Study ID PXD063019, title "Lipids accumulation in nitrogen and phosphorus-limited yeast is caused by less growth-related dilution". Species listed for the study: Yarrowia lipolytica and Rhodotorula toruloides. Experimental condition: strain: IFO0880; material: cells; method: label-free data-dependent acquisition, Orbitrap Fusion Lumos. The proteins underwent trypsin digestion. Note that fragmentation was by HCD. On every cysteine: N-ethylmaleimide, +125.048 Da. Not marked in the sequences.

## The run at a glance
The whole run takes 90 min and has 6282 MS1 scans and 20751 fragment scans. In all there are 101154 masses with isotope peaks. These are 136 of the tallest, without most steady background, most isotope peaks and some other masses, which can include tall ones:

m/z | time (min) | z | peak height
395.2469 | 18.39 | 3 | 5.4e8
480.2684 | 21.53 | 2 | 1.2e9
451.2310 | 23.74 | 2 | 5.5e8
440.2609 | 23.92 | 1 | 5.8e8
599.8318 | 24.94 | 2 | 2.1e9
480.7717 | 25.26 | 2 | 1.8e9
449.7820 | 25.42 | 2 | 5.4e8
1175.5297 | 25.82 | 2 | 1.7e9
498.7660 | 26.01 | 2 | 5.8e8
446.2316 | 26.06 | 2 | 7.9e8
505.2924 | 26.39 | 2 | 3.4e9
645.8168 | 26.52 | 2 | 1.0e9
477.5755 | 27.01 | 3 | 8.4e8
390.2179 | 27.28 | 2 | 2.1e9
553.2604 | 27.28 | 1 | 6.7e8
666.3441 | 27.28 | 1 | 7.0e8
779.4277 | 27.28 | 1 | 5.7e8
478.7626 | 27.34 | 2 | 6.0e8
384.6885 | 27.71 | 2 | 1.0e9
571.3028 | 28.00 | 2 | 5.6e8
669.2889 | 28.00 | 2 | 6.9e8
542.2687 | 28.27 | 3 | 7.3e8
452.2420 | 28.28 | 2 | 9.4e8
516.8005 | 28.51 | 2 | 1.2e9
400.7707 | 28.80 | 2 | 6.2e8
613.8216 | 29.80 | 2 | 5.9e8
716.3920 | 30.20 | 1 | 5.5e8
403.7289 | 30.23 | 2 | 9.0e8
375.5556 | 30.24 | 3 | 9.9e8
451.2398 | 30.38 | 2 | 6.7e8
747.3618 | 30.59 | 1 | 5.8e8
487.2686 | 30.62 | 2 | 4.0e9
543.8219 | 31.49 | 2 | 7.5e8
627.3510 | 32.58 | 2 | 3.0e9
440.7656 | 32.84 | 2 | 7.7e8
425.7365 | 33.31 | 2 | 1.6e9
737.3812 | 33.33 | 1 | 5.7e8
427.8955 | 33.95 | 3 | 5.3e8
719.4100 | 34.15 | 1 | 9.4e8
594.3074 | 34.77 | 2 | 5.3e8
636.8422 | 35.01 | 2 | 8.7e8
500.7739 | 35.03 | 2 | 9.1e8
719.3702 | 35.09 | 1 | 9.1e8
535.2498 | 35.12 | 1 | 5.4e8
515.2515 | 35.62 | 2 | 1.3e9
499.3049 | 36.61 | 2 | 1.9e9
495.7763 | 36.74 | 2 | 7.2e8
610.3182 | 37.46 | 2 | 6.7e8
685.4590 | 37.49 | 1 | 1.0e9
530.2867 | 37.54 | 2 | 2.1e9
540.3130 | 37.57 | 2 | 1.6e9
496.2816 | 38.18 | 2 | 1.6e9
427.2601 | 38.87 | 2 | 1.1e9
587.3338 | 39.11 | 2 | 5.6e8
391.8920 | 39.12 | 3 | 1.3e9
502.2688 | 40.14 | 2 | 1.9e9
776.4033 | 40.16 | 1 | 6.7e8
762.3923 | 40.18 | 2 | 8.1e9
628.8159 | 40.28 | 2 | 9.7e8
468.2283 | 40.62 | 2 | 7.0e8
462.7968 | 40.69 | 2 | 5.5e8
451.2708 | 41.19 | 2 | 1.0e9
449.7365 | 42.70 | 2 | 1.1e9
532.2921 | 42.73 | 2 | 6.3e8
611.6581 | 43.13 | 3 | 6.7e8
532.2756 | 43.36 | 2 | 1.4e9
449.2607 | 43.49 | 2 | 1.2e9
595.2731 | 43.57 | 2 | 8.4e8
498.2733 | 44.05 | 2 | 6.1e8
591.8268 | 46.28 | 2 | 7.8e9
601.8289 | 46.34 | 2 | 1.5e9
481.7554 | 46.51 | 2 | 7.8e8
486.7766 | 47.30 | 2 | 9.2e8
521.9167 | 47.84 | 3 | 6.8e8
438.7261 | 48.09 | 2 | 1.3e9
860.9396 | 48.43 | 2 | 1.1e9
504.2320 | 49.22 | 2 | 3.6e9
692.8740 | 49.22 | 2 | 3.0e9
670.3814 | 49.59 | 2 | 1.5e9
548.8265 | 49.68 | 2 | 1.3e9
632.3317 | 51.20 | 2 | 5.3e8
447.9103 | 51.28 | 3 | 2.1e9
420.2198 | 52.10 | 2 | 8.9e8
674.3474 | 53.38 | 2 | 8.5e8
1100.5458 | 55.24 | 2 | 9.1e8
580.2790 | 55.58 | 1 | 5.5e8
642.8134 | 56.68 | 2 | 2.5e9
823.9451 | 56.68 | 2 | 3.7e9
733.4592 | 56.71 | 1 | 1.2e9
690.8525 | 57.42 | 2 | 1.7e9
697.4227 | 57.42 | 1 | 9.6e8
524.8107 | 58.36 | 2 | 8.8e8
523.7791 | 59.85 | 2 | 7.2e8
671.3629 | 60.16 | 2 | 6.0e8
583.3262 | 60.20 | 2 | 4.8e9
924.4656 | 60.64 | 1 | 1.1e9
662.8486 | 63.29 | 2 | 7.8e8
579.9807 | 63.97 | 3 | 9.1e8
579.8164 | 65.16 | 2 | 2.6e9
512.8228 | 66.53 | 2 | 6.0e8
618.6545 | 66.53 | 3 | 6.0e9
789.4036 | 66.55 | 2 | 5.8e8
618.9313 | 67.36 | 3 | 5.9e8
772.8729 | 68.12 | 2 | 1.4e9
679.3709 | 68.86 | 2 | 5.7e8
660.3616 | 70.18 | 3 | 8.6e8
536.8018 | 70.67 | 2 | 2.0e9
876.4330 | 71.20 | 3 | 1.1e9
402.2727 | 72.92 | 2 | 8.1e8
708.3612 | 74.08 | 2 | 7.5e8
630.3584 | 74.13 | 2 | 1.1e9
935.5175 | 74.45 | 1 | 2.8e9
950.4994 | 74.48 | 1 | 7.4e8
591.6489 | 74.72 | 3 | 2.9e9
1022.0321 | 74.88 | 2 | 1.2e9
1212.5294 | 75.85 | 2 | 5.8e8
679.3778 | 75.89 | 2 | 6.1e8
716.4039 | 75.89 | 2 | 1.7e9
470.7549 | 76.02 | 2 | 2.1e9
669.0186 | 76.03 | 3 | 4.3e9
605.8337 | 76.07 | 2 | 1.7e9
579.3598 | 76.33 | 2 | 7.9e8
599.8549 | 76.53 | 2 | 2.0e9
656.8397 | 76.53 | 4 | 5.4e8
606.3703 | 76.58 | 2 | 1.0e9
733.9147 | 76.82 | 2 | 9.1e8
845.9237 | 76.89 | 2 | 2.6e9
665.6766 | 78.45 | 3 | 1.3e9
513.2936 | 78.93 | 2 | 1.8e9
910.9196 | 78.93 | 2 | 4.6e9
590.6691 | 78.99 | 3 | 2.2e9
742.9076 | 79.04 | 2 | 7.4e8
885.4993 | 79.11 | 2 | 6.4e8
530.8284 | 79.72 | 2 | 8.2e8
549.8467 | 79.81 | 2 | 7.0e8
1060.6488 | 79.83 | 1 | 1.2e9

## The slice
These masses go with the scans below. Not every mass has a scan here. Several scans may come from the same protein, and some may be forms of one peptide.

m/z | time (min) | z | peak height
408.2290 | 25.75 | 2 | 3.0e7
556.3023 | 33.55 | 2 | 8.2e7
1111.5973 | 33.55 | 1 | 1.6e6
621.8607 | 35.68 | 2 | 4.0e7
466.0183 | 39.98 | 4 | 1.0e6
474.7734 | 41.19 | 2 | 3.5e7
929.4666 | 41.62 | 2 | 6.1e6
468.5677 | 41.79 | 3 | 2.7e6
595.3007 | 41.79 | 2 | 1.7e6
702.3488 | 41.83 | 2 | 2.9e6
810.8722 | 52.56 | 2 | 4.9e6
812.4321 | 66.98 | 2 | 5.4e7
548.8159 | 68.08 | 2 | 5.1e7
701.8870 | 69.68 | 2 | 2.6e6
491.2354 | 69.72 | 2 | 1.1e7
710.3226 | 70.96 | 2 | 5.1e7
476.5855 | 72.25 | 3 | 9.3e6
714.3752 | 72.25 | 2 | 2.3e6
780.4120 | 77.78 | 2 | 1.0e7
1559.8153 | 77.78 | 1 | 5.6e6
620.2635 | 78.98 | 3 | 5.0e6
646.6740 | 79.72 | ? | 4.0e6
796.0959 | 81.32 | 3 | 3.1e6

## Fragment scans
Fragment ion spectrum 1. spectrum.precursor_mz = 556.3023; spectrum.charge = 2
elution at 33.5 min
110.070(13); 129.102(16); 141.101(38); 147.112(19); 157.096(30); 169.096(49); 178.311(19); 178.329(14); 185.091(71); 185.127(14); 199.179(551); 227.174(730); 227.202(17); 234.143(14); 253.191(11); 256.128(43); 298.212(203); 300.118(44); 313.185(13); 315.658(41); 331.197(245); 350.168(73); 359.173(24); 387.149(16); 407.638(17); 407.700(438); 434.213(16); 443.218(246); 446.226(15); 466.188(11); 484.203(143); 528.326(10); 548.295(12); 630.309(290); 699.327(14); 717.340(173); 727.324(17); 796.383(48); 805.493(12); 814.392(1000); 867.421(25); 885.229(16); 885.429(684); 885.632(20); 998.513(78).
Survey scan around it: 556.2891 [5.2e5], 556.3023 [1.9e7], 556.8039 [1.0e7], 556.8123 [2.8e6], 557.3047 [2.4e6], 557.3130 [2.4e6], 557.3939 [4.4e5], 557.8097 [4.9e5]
What it could be:
#1 ILAPSPSDPSK 99%
Source protein: Lactonase, 7-bladed beta-propeller-domain containing protein (FGENESH: predicted gene_5.336, A0A0K3CEF4)
Assignments: y8 814.39, b2 227.17, y9 885.43, a2 199.18, y8^2 407.70, y6 630.31, y9^2 443.22, y3 331.20, b3 298.21, y7 717.34, int(PSPSD) 484.20, y10 998.51, y7-18^2 350.17, int(PS) 185.09, int(AP) 169.10, y8-18 796.38, int(PSD) 300.12, int(APS) 256.13, y6^2 315.66, int(AP-28) 141.10, int(PS-28) 157.10, y9-18 867.42, y7^2 359.17, y1 147.11, int(SPSD) 387.15, y1-18 129.10, y9-18^2 434.21, y4 446.23, int(LA) 185.13, y2 234.14, y7-18 699.33, y3-18 313.19

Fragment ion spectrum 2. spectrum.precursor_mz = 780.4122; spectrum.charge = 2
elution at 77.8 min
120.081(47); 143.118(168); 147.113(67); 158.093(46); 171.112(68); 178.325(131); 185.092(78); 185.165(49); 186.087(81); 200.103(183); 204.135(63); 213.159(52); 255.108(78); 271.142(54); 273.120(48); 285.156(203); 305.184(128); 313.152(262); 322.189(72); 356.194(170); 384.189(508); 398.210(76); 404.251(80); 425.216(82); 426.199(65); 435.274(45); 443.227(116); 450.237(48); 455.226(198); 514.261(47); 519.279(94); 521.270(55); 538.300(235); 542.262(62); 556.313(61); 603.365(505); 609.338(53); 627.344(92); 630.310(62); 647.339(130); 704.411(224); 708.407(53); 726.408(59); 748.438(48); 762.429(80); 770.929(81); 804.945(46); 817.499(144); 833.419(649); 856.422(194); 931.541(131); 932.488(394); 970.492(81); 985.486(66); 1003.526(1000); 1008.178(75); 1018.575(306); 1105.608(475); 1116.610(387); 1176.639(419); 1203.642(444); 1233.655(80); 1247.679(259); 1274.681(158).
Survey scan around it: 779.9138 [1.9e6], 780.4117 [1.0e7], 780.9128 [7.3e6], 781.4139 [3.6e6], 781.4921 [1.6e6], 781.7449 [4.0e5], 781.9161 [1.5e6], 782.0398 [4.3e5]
What it could be:
#1 [Acetyl]-AAQAASSNLTPALFR 99%
Source protein: Ribosomal RNA-processing protein 43 (FGENESH: predicted gene_8.339, A0A0K3CI26)
Assignments: b4 384.19, y5 603.37, y10 1105.61, y11 1176.64, y9 1018.58, b3 313.15, y12 1247.68, y6 704.41, a3 285.16, b5 455.23, b9 856.42, y7 817.50, y8 931.54, b2 185.09, y2 322.19, b6 542.26, int(AQA) 271.14, F immonium 120.08, a6 514.26, y1-17 158.09, y3 435.27
Likely co-fragmented peptide: GINASIAVWQDVTGK, 2+, precursor 779.91. Ions: y1 147.11, b2 171.11, y2 204.14, y3 305.18, b4 356.19, y4 404.25, b5 443.23, y5 519.28, b6 556.31, y6 647.34, y7 833.42, y8 932.49, y9 1003.53, y10 1116.61, y11 1203.64, y12 1274.68

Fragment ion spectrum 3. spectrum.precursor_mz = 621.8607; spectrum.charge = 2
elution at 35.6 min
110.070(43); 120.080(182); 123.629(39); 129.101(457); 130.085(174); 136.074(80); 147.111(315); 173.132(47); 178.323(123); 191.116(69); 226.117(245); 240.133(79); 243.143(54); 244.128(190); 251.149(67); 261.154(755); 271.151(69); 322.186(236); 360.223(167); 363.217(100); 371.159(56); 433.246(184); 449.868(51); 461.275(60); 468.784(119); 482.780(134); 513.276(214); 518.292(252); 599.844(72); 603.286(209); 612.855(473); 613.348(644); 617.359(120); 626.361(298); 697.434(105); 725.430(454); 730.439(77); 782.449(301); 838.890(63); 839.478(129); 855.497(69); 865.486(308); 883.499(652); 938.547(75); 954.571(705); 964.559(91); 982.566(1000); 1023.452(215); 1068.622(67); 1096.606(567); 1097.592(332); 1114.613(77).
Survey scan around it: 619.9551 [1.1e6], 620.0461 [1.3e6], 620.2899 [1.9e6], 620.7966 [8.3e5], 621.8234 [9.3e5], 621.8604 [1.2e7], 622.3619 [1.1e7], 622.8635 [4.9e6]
What it could be:
#1 RNLEIVGTVNK 99%
Source protein: BY PROTMAP: gi|472588191|gb|EMS25663.1| GTP-binding protein LepA [Rhodosporidium toruloides NP11] gi|647395977|emb|CDR37953.1| RHTO0S03e01266g1_1 [Rhodosporidium toruloides] (FGENESH: predicted gene_8.80, A0A0K3CF85)
Assignments: b9 982.57, y2 261.15, a9 954.57, b8 883.50, precursor-17^2 613.35, b10 1096.61, precursor-18^2 612.86, y1-18 129.10, b6 725.43, y1 147.11, b8-18 865.49, b7 782.45, b5 626.36, y5 518.29, b4 513.28, y2-17 244.13, b8-18^2 433.25, y1-17 130.09, y3 360.22, b9-18^2 482.78, y6 617.36, a6 697.43, b6^2 363.22, b9-18 964.56, y7 730.44, a8 855.50, b2 271.15, y4 461.28, y2-18 243.14

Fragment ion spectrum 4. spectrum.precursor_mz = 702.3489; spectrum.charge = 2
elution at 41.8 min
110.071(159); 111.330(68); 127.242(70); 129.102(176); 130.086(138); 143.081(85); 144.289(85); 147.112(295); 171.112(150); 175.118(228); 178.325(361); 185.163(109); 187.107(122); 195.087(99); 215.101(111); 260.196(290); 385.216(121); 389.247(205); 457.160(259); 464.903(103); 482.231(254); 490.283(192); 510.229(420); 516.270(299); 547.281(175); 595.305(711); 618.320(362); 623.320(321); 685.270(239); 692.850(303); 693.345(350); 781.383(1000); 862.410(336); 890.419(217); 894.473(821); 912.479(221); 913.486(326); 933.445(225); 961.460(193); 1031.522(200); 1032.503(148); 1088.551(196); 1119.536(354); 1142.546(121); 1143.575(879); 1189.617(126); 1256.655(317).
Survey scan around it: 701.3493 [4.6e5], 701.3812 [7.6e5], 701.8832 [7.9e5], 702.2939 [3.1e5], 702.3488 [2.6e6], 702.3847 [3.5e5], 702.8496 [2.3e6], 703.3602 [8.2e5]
What it could be:
#1 DVTGHLYGGDITR 99%
Source protein: BY PROTMAP: gi|472588191|gb|EMS25663.1| GTP-binding protein LepA [Rhodosporidium toruloides NP11] gi|647395977|emb|CDR37953.1| RHTO0S03e01266g1_1 [Rhodosporidium toruloides] (FGENESH: predicted gene_8.80, A0A0K3CF85)
Assignments: y7 781.38, y8 894.47, y11^2 595.31, b5 510.23, y6 618.32, precursor-18^2 693.35, b6 623.32, y9^2 516.27, y1 175.12, y3 389.25, y9 1031.52, y10 1088.55, H immonium 110.07, y11 1189.62, a2 187.11, b2 215.10, int(GH) 195.09

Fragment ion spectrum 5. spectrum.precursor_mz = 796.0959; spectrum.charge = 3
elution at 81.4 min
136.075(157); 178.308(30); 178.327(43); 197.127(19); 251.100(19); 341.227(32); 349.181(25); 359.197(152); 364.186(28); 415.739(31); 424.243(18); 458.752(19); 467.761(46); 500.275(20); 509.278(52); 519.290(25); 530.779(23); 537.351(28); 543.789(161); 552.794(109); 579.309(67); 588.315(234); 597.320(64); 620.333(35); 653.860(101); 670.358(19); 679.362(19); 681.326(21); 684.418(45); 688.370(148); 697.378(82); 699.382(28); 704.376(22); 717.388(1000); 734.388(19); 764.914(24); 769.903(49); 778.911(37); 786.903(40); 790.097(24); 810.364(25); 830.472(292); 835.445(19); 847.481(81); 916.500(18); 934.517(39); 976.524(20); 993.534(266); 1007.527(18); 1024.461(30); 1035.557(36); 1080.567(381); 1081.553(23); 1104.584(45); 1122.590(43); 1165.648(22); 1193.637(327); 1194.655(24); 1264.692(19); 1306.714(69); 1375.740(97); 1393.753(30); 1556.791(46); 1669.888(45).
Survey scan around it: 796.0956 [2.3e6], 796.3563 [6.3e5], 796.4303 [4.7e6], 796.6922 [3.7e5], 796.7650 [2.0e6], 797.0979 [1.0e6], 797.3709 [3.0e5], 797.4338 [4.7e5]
What it could be:
#1 ALRPVFYSTSALSYLPTGLSSR 99%
Source protein: Uncharacterized conserved protein (DUF2305)-domain containing protein (AAT19DRAFT_14308, A0A2T0ABD0)
Assignments: y7 717.39, y10 1080.57, b11 1193.64, y8 830.47, y9 993.53, b11-18^2 588.32, Y immonium 136.08, y7^2 359.20, b13-18^2 688.37, b10-18^2 552.79, b12^2 653.86, b13-18 1375.74, b13^2 697.38, b7 847.48, b12 1306.71, b11^2 597.32, b9-18^2 509.28, b14-18^2 769.90, b8^2 467.76, b14 1556.79, b6 684.42, b15 1669.89, b10-18 1104.58, b10 1122.59, b8 934.52, b14^2 778.91, b9 1035.56, y6 620.33, b3 341.23, y8^2 415.74, b13 1393.75, y7-18 699.38, b5 537.35, int(LSY) 364.19, y5 519.29, y3 349.18, precursor-18^3 790.10, y9-17 976.52, y12 1264.69, int(YS) 251.10, b8-18^2 458.75, int(PV) 197.13, b15^2 835.45, b7^2 424.24, b8-18 916.50

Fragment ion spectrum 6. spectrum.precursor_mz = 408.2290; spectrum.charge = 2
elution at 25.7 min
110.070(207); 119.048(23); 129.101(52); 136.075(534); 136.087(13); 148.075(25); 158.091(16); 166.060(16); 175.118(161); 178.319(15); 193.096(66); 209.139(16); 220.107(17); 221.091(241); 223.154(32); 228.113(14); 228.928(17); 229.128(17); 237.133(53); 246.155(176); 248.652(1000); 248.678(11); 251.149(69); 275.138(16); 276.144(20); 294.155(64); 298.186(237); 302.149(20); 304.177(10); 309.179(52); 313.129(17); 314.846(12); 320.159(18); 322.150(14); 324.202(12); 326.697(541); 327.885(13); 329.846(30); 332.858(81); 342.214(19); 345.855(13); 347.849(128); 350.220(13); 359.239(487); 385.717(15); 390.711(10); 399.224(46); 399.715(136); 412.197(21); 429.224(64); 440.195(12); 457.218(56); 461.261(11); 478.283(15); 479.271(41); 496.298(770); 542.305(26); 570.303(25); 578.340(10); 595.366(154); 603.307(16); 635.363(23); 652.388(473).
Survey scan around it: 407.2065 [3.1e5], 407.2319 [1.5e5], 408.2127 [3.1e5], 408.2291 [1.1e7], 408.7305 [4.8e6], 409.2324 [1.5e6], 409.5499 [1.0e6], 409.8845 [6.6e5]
What it could be:
#1 YGVHLAR 99%
Source protein: RHTO0S20e01376g1_1 (RHTO0S_20e01376g, A0A061BFQ0)
Assignments: y4^2 248.65, y4 496.30, y6^2 326.70, Y immonium 136.08, y3 359.24, y6 652.39, b2 221.09, y5^2 298.19, H immonium 110.07, y2 246.16, y1 175.12, y5 595.37, precursor-17^2 399.72, int(HL) 251.15, a2 193.10, int(GVH) 294.16, a4 429.22, b4 457.22, int(VH) 237.13, precursor-18^2 399.22, y4-17 479.27, int(HL-28) 223.15, a5 542.31, b5 570.30, y6-17 635.36, b3-18 302.15, y3-17 342.21, b3 320.16, b4-18^2 220.11, y2-17 229.13, y1-17 158.09, int(VH-28) 209.14, int(VHL) 350.22, y5-17 578.34

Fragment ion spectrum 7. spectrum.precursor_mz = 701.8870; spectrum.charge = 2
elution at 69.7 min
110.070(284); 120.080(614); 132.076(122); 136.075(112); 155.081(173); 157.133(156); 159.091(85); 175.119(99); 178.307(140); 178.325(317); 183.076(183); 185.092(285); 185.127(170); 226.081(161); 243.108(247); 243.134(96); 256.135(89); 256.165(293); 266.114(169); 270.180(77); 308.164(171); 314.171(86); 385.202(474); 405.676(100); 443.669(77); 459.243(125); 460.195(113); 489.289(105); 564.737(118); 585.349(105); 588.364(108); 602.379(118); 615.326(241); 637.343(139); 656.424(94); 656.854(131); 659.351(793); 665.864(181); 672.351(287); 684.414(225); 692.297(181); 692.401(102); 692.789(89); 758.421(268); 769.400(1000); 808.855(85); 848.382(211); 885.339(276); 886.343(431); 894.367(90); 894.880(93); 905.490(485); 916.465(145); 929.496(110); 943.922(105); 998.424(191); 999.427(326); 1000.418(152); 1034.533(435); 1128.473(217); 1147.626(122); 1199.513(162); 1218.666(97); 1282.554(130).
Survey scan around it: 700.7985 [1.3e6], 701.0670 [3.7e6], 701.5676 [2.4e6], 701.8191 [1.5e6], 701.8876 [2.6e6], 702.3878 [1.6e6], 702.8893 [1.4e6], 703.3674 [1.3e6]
What it could be:
#1 ALALEFVPNATTR 99%
Source protein: BY PROTMAP: gi|472583631|gb|EMS21264.1| histone-binding protein [Rhodosporidium toruloides NP11] gi|647396993|emb|CDR39760.1| RHTO0S04e08856g1_1 [Rhodosporidium toruloides] (FGENESH: predicted gene_1.356, A0A0K3C7N8)
Assignments: y6 659.35, F immonium 120.08, y8 905.49, y9 1034.53, b3 256.17, y7 758.42, b2 185.13, a2 157.13, y10 1147.63, y1 175.12, y11 1218.67, int(ALE) 314.17

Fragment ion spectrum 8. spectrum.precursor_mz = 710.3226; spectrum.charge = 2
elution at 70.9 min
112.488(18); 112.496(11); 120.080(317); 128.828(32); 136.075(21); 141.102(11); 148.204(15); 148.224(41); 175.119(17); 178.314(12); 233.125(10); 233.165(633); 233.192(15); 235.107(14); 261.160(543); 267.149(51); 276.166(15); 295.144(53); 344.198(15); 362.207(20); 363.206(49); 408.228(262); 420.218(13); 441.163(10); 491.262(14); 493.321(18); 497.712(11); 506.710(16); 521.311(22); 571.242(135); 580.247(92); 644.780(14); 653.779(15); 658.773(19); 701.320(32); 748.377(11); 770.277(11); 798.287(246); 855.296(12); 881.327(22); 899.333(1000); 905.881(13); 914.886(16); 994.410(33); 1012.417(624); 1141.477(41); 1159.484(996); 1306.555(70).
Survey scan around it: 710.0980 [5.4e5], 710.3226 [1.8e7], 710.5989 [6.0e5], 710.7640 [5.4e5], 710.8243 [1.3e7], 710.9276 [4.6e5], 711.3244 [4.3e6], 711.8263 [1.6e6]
What it could be: none found

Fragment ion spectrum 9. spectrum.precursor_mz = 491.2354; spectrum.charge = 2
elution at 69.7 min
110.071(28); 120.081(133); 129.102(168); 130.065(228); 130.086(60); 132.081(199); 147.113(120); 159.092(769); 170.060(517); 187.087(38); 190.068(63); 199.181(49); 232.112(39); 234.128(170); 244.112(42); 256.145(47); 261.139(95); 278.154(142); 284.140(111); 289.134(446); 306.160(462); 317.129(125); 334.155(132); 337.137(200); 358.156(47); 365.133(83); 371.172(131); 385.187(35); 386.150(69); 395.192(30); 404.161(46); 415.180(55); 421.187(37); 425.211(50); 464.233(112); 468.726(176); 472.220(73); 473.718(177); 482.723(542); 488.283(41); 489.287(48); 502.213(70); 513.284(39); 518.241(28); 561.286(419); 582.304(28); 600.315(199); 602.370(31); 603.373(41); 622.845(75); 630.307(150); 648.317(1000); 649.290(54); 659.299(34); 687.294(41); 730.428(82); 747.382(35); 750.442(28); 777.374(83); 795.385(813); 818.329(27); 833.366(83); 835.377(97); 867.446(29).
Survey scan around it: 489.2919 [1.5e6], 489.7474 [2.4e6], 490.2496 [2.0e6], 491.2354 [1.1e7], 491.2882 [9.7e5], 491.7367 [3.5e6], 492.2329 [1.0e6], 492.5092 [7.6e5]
What it could be:
#1 WFSPWMK 99%
Source protein: Glutamine-dependent NAD(+) synthetase (AAT19DRAFT_9283, A0A2T0AJL8)
Assignments: y5 648.32, y6 795.39, W immonium 159.09, precursor-17^2 482.72, a2 306.16, y4 561.29, y1-18 129.10, y5-18 630.31, y2 278.15, F immonium 120.08, b2 334.16, int(SPW) 371.17, y1 147.11, y3 464.23, int(PW) 284.14, y6-18 777.37, int(SPWM) 502.21, y1-17 130.09, int(PWM) 415.18, int(PW-28) 256.15, b3 421.19, b4 518.24

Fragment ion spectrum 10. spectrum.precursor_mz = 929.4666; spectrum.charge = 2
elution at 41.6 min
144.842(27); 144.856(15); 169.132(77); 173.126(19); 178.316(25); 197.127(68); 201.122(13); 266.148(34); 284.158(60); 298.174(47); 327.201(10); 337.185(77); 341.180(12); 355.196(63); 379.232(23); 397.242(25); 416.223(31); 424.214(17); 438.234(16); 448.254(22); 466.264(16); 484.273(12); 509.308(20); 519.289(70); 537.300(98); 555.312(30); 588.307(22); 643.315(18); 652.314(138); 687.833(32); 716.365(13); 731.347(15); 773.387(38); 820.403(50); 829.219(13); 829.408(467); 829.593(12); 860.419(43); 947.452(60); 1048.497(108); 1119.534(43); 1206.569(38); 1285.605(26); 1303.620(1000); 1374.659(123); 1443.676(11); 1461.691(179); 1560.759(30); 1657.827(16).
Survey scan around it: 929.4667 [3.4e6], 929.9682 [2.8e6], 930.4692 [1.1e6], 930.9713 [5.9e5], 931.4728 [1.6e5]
What it could be:
#1 SLPVSAPSATSSGGATAGPSR 99%
Source protein: PIN domain-containing protein (FGENESH: predicted gene_3.568, A0A0K3CGD3)
Assignments: y15 1303.62, y19^2 829.41, y17 1461.69, y15^2 652.31, y16 1374.66, y12 1048.50, b6-18 537.30, int(PV-28) 169.13, int(PV) 197.13, int(PVSA) 355.20, int(PVS) 284.16, y11 947.45, y19-18^2 820.40, b3 298.17, y10 860.42, y13 1119.53, y9 773.39, y14 1206.57, int(PVS-18) 266.15, y16^2 687.83, y4 416.22, b6 555.31, y18 1560.76, y15-18 1285.61, b4 397.24, b4-18 379.23, y6 588.31, a2 173.13, y15-18^2 643.32, b5-18 466.26, y17^2 731.35, b2 201.12, y8 716.37, b5 484.27, y17-18 1443.68

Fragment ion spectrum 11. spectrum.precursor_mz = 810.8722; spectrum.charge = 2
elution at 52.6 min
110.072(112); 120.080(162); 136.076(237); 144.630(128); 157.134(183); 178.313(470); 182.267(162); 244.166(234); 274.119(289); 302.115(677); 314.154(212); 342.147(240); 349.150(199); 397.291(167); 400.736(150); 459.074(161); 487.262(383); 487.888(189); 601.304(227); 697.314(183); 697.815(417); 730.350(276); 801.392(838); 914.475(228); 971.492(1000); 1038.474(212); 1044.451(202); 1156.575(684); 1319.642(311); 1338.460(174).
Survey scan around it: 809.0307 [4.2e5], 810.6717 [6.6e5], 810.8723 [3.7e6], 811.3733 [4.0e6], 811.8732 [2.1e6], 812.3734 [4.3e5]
What it could be:
#1 DWYGQGLAENPGTGR 99%
Source protein: PIN domain-containing protein (FGENESH: predicted gene_3.568, A0A0K3CGD3)
Assignments: y10 971.49, y8 801.39, y12 1156.58, b2 302.12, y5 487.26, y13 1319.64, a2 274.12, y7 730.35, Y immonium 136.08, y9 914.48, y6 601.30, int(YGQ) 349.15

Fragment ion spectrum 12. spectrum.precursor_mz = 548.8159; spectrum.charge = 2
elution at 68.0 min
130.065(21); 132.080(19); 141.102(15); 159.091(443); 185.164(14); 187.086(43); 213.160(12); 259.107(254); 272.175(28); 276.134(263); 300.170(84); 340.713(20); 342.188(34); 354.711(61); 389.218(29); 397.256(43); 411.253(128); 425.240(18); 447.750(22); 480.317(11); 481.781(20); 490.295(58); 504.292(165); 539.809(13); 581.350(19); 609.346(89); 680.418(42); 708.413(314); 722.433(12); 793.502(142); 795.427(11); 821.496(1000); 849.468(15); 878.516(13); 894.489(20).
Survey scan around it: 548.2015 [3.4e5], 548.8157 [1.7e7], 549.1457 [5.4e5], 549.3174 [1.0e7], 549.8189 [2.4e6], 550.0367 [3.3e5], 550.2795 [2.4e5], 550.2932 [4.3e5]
What it could be:
#1 GAGRPGIVLWA 99%
Source protein: Lactonase, 7-bladed beta-propeller-domain containing protein (FGENESH: predicted gene_5.336, A0A0K3CEF4)
Assignments: b9 821.50, W immonium 159.09, b8 708.41, y2 276.13, b10^2 504.29, a9 793.50, b9^2 411.25, b7 609.35, int(LW) 300.17, b8^2 354.71, a8 680.42, b4 342.19, y3 389.22, int(LW-28) 272.18, a7 581.35, int(IV-28) 185.16, precursor-18^2 539.81, int(IV) 213.16, int(PGIVL) 480.32

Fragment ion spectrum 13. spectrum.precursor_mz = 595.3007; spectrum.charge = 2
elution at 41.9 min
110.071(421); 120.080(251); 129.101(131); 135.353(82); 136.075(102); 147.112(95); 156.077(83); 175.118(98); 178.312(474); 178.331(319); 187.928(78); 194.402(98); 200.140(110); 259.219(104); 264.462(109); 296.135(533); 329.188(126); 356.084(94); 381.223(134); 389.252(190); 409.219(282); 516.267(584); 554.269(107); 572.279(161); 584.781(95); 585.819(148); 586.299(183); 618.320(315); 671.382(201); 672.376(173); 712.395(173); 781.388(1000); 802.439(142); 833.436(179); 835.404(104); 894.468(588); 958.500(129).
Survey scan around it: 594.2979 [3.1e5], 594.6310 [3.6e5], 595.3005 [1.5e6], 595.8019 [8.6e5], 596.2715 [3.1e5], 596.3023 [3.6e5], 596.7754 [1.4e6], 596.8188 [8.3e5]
Against scan 4, this peptide measures about 214.10 Da lighter. Recurring here: that scan's y1, y3, y6, y7, y8 and y9^2. Moved by the same mass: that scan's b5 to 296.14 (b3 here), b6 to 409.22 (b4 here).
What it could be:
#1 TGHLYGGDITR 99%
Source protein: BY PROTMAP: gi|472588191|gb|EMS25663.1| GTP-binding protein LepA [Rhodosporidium toruloides NP11] gi|647395977|emb|CDR37953.1| RHTO0S03e01266g1_1 [Rhodosporidium toruloides] (FGENESH: predicted gene_8.80, A0A0K3CF85)
Assignments: y7 781.39, y8 894.47, y9^2 516.27, b3 296.14, H immonium 110.07, y6 618.32, b4 409.22, y3 389.25, precursor-18^2 586.30, b5 572.28, a4 381.22, b5-18 554.27, Y immonium 136.08, y1 175.12

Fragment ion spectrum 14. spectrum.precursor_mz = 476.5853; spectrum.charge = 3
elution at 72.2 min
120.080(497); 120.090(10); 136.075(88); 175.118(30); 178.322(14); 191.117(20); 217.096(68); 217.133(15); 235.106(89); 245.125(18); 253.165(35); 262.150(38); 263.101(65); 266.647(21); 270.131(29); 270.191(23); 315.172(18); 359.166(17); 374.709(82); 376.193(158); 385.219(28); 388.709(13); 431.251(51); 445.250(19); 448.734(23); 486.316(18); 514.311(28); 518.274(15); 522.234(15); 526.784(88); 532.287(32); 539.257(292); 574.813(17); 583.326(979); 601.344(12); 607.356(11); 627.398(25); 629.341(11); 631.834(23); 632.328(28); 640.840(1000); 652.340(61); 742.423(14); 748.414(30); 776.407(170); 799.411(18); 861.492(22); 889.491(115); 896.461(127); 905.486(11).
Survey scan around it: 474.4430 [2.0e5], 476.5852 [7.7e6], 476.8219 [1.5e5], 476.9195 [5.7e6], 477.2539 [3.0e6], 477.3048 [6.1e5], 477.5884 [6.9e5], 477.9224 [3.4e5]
What it could be:
#1 FDLRPFLYNSR 99%
Source protein: Glutamine-dependent NAD(+) synthetase (AAT19DRAFT_9283, A0A2T0AJL8)
Assignments: y10^2 640.84, y9^2 583.33, F immonium 120.08, y4 539.26, b6 776.41, y7 896.46, b7 889.49, a2 235.11, Y immonium 136.08, b8^2 526.78, b2 263.10, y5 652.34, y2 262.15, b4 532.29, y1 175.12, a6 748.41, y4^2 270.13, int(DLR) 385.22, int(LRPF) 514.31, y10-17^2 632.33, y10-18^2 631.83, int(LR) 270.19, y7^2 448.73, a7 861.49, b4^2 266.65, b7^2 445.25, y2-17 245.13, b5^2 315.17, y6 799.41, y3-17 359.17, y9-17^2 574.81, y4-17 522.23, b6^2 388.71, a5 601.34, b5 629.34

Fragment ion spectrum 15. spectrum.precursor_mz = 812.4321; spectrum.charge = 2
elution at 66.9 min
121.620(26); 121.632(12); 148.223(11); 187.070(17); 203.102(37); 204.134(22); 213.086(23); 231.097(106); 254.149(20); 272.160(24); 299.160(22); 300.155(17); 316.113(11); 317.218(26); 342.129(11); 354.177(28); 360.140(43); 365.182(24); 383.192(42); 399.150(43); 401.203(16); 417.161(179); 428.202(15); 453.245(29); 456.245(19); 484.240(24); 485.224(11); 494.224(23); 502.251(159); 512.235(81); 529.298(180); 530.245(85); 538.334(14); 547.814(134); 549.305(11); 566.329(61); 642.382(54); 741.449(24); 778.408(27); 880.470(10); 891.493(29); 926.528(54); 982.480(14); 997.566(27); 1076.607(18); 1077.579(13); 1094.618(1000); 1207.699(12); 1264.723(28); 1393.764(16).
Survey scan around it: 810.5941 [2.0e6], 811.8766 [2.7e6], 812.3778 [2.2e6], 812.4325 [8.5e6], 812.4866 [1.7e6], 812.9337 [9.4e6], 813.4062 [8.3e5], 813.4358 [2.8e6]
What it could be:
#1 TEEGIPAGQVLPDLGK 99%
Source protein: Succinate dehydrogenase assembly factor 3 (FGENESH: predicted gene_15.130, A0A0K3CPS8)
Assignments: y11 1094.62, y5 529.30, b4 417.16, a5 502.25, y11^2 547.81, b2 231.10, b5 530.25, b5-18 512.24, int(PAGQVL) 566.33, y9 926.53, y6 642.38, b3 360.14, b4-18 399.15, int(PDLG) 383.19, a2 203.10, int(PAGQV) 453.25, y13 1264.72, int(PAGQ) 354.18, y10 997.57, y3 317.22, y7 741.45, b2-18 213.09, y2 204.13, y11-18 1076.61, int(EG) 187.07, int(EGI) 300.16, y14 1393.76, b10 982.48, y12 1207.70, int(EEG) 316.11, b3-18 342.13

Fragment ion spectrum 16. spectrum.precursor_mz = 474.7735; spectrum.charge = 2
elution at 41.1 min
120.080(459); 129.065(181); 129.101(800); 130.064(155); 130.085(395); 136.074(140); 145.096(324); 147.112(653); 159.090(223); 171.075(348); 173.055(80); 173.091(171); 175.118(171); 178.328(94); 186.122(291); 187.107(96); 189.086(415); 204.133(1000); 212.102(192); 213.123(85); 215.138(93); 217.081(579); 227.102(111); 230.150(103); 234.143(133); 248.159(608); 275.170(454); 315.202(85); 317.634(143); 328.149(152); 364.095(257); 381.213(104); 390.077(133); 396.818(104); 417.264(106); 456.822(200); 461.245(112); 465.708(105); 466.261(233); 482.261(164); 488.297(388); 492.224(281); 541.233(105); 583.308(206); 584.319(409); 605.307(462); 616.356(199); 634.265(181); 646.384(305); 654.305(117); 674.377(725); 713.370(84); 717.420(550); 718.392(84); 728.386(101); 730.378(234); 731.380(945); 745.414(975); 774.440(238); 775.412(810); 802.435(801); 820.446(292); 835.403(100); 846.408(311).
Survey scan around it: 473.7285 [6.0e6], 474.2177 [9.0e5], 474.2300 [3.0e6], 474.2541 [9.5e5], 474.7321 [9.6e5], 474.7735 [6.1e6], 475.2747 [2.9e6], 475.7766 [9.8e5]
What it could be:
#1 RFIAWAGK 99%
Source protein: Glutamine-dependent NAD(+) synthetase (AAT19DRAFT_9283, A0A2T0AJL8)
Assignments: y2 204.13, b6 745.41, y7-17 775.41, b7 802.44, y1-18 129.10, b5 674.38, y1 147.11, a6 717.42, F immonium 120.08, y3 275.17, y1-17 130.09, b4 488.30, a5 646.38, y2-18 186.12, a7 774.44, precursor-17^2 466.26, W immonium 159.09, y4 461.25, b3 417.26, b6-17 728.39, y2-17 187.11
Likely co-fragmented peptide: TDFTTFSK, 2+, precursor 473.73. Ions: b2 217.08, y2 234.14, y3 381.21, y4 482.26, y5 583.31, y6 730.38

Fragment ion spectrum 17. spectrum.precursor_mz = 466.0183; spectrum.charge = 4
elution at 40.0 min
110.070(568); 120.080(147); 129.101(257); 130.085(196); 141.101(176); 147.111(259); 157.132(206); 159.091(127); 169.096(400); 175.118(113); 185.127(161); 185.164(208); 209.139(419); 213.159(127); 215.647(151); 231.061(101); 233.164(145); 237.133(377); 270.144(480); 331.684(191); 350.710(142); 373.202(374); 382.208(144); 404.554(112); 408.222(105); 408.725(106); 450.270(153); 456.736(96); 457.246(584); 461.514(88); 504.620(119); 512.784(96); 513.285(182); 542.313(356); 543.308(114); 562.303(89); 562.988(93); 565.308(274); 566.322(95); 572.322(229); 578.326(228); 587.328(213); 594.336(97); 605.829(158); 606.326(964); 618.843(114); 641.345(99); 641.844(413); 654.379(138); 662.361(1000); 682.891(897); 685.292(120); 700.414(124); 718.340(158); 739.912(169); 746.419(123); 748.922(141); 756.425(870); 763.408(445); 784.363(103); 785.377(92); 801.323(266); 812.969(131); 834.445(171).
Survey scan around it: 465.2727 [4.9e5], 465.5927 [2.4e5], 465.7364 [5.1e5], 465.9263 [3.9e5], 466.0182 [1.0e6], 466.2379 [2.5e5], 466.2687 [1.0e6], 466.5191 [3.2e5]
What it could be:
#1 HVLFGPLRPSNRPGVSK 85%
#2 something else 15%
Source protein: Lactonase, 7-bladed beta-propeller-domain containing protein (FGENESH: predicted gene_5.336, A0A0K3CEF4)
Assignments: y13^2 682.89, y14^2 756.43, H immonium 110.07, a2 209.14, b2 237.13, y4-17 373.20, y15^3 542.31, y1 147.11, y1-18 129.10, b16^3 572.32, y1-17 130.09, F immonium 120.08, y12^2 654.38, y15^2 812.97, y14^3 504.62, b15^3 543.31, precursor-18^4 461.51

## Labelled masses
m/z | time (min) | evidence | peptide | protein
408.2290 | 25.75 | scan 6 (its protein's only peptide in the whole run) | YGVHLAR | RHTO0S20e01376g1_1 (A0A061BFQ0) (rests on one peptide)
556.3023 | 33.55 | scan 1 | ILAPSPSDPSK | Lactonase, 7-bladed beta-propeller-domain containing protein (A0A0K3CEF4)
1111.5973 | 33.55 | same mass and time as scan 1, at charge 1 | ILAPSPSDPSK | Lactonase, 7-bladed beta-propeller-domain containing protein (A0A0K3CEF4)
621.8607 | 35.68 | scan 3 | RNLEIVGTVNK | BY PROTMAP: gi|472588191|gb|EMS25663.1| GTP-binding protein LepA [Rhodosporidium toruloides NP11] gi|647395977|emb|CDR37953.1| RHTO0S03e01266g1_1 [Rhodosporidium toruloides] (A0A0K3CF85)
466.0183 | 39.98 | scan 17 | HVLFGPLRPSNRPGVSK | Lactonase, 7-bladed beta-propeller-domain containing protein (A0A0K3CEF4)
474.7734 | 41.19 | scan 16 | RFIAWAGK | Glutamine-dependent NAD(+) synthetase (A0A2T0AJL8)
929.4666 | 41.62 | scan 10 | SLPVSAPSATSSGGATAGPSR | PIN domain-containing protein (A0A0K3CGD3)
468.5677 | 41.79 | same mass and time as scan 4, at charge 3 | DVTGHLYGGDITR | BY PROTMAP: gi|472588191|gb|EMS25663.1| GTP-binding protein LepA [Rhodosporidium toruloides NP11] gi|647395977|emb|CDR37953.1| RHTO0S03e01266g1_1 [Rhodosporidium toruloides] (A0A0K3CF85)
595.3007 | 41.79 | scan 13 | TGHLYGGDITR | BY PROTMAP: gi|472588191|gb|EMS25663.1| GTP-binding protein LepA [Rhodosporidium toruloides NP11] gi|647395977|emb|CDR37953.1| RHTO0S03e01266g1_1 [Rhodosporidium toruloides] (A0A0K3CF85)
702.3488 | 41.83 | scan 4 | DVTGHLYGGDITR | BY PROTMAP: gi|472588191|gb|EMS25663.1| GTP-binding protein LepA [Rhodosporidium toruloides NP11] gi|647395977|emb|CDR37953.1| RHTO0S03e01266g1_1 [Rhodosporidium toruloides] (A0A0K3CF85)
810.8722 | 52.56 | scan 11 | DWYGQGLAENPGTGR | PIN domain-containing protein (A0A0K3CGD3)
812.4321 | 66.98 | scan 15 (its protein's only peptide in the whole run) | TEEGIPAGQVLPDLGK | Succinate dehydrogenase assembly factor 3 (A0A0K3CPS8) (rests on one peptide)
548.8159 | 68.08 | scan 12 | GAGRPGIVLWA | Lactonase, 7-bladed beta-propeller-domain containing protein (A0A0K3CEF4)
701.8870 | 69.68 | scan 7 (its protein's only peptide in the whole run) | ALALEFVPNATTR | BY PROTMAP: gi|472583631|gb|EMS21264.1| histone-binding protein [Rhodosporidium toruloides NP11] gi|647396993|emb|CDR39760.1| RHTO0S04e08856g1_1 [Rhodosporidium toruloides] (A0A0K3C7N8) (rests on one peptide)
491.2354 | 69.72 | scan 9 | WFSPWMK | Glutamine-dependent NAD(+) synthetase (A0A2T0AJL8)
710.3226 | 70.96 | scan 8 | unknown | -
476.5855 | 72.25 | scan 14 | FDLRPFLYNSR | Glutamine-dependent NAD(+) synthetase (A0A2T0AJL8)
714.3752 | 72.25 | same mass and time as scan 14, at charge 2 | FDLRPFLYNSR | Glutamine-dependent NAD(+) synthetase (A0A2T0AJL8)
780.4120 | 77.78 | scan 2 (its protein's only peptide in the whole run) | [Acetyl]-AAQAASSNLTPALFR | Ribosomal RNA-processing protein 43 (A0A0K3CI26) (rests on one peptide)
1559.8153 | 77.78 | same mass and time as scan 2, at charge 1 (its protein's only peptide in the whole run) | [Acetyl]-AAQAASSNLTPALFR | Ribosomal RNA-processing protein 43 (A0A0K3CI26) (rests on one peptide)
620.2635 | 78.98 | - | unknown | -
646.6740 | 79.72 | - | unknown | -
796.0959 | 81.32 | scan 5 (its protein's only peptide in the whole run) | ALRPVFYSTSALSYLPTGLSSR | Uncharacterized conserved protein (DUF2305)-domain containing protein (A0A2T0ABD0) (rests on one peptide)

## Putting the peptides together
- Scans 1, 12 and 17: 3 peptides of Lactonase, 7-bladed beta-propeller-domain containing protein (FGENESH: predicted gene_5.336, A0A0K3CEF4). These scans cover residues 179-189, 206-222 and 399-409 of its 409 residues.
- Scans 3, 4 and 13: 3 peptides of BY PROTMAP: gi|472588191|gb|EMS25663.1| GTP-binding protein LepA [Rhodosporidium toruloides NP11] gi|647395977|emb|CDR37953.1| RHTO0S03e01266g1_1 [Rhodosporidium toruloides] (FGENESH: predicted gene_8.80, A0A0K3CF85). These scans cover residues 206-216 and 665-677 of its 721 residues.
- Scans 9, 14 and 16: 3 peptides of Glutamine-dependent NAD(+) synthetase (AAT19DRAFT_9283, A0A2T0AJL8). These scans cover residues 135-141, 562-569 and 681-691 of its 724 residues.
- Scans 10 and 11: 2 peptides of PIN domain-containing protein (FGENESH: predicted gene_3.568, A0A0K3CGD3). These scans cover residues 220-240 and 711-725 of its 1482 residues.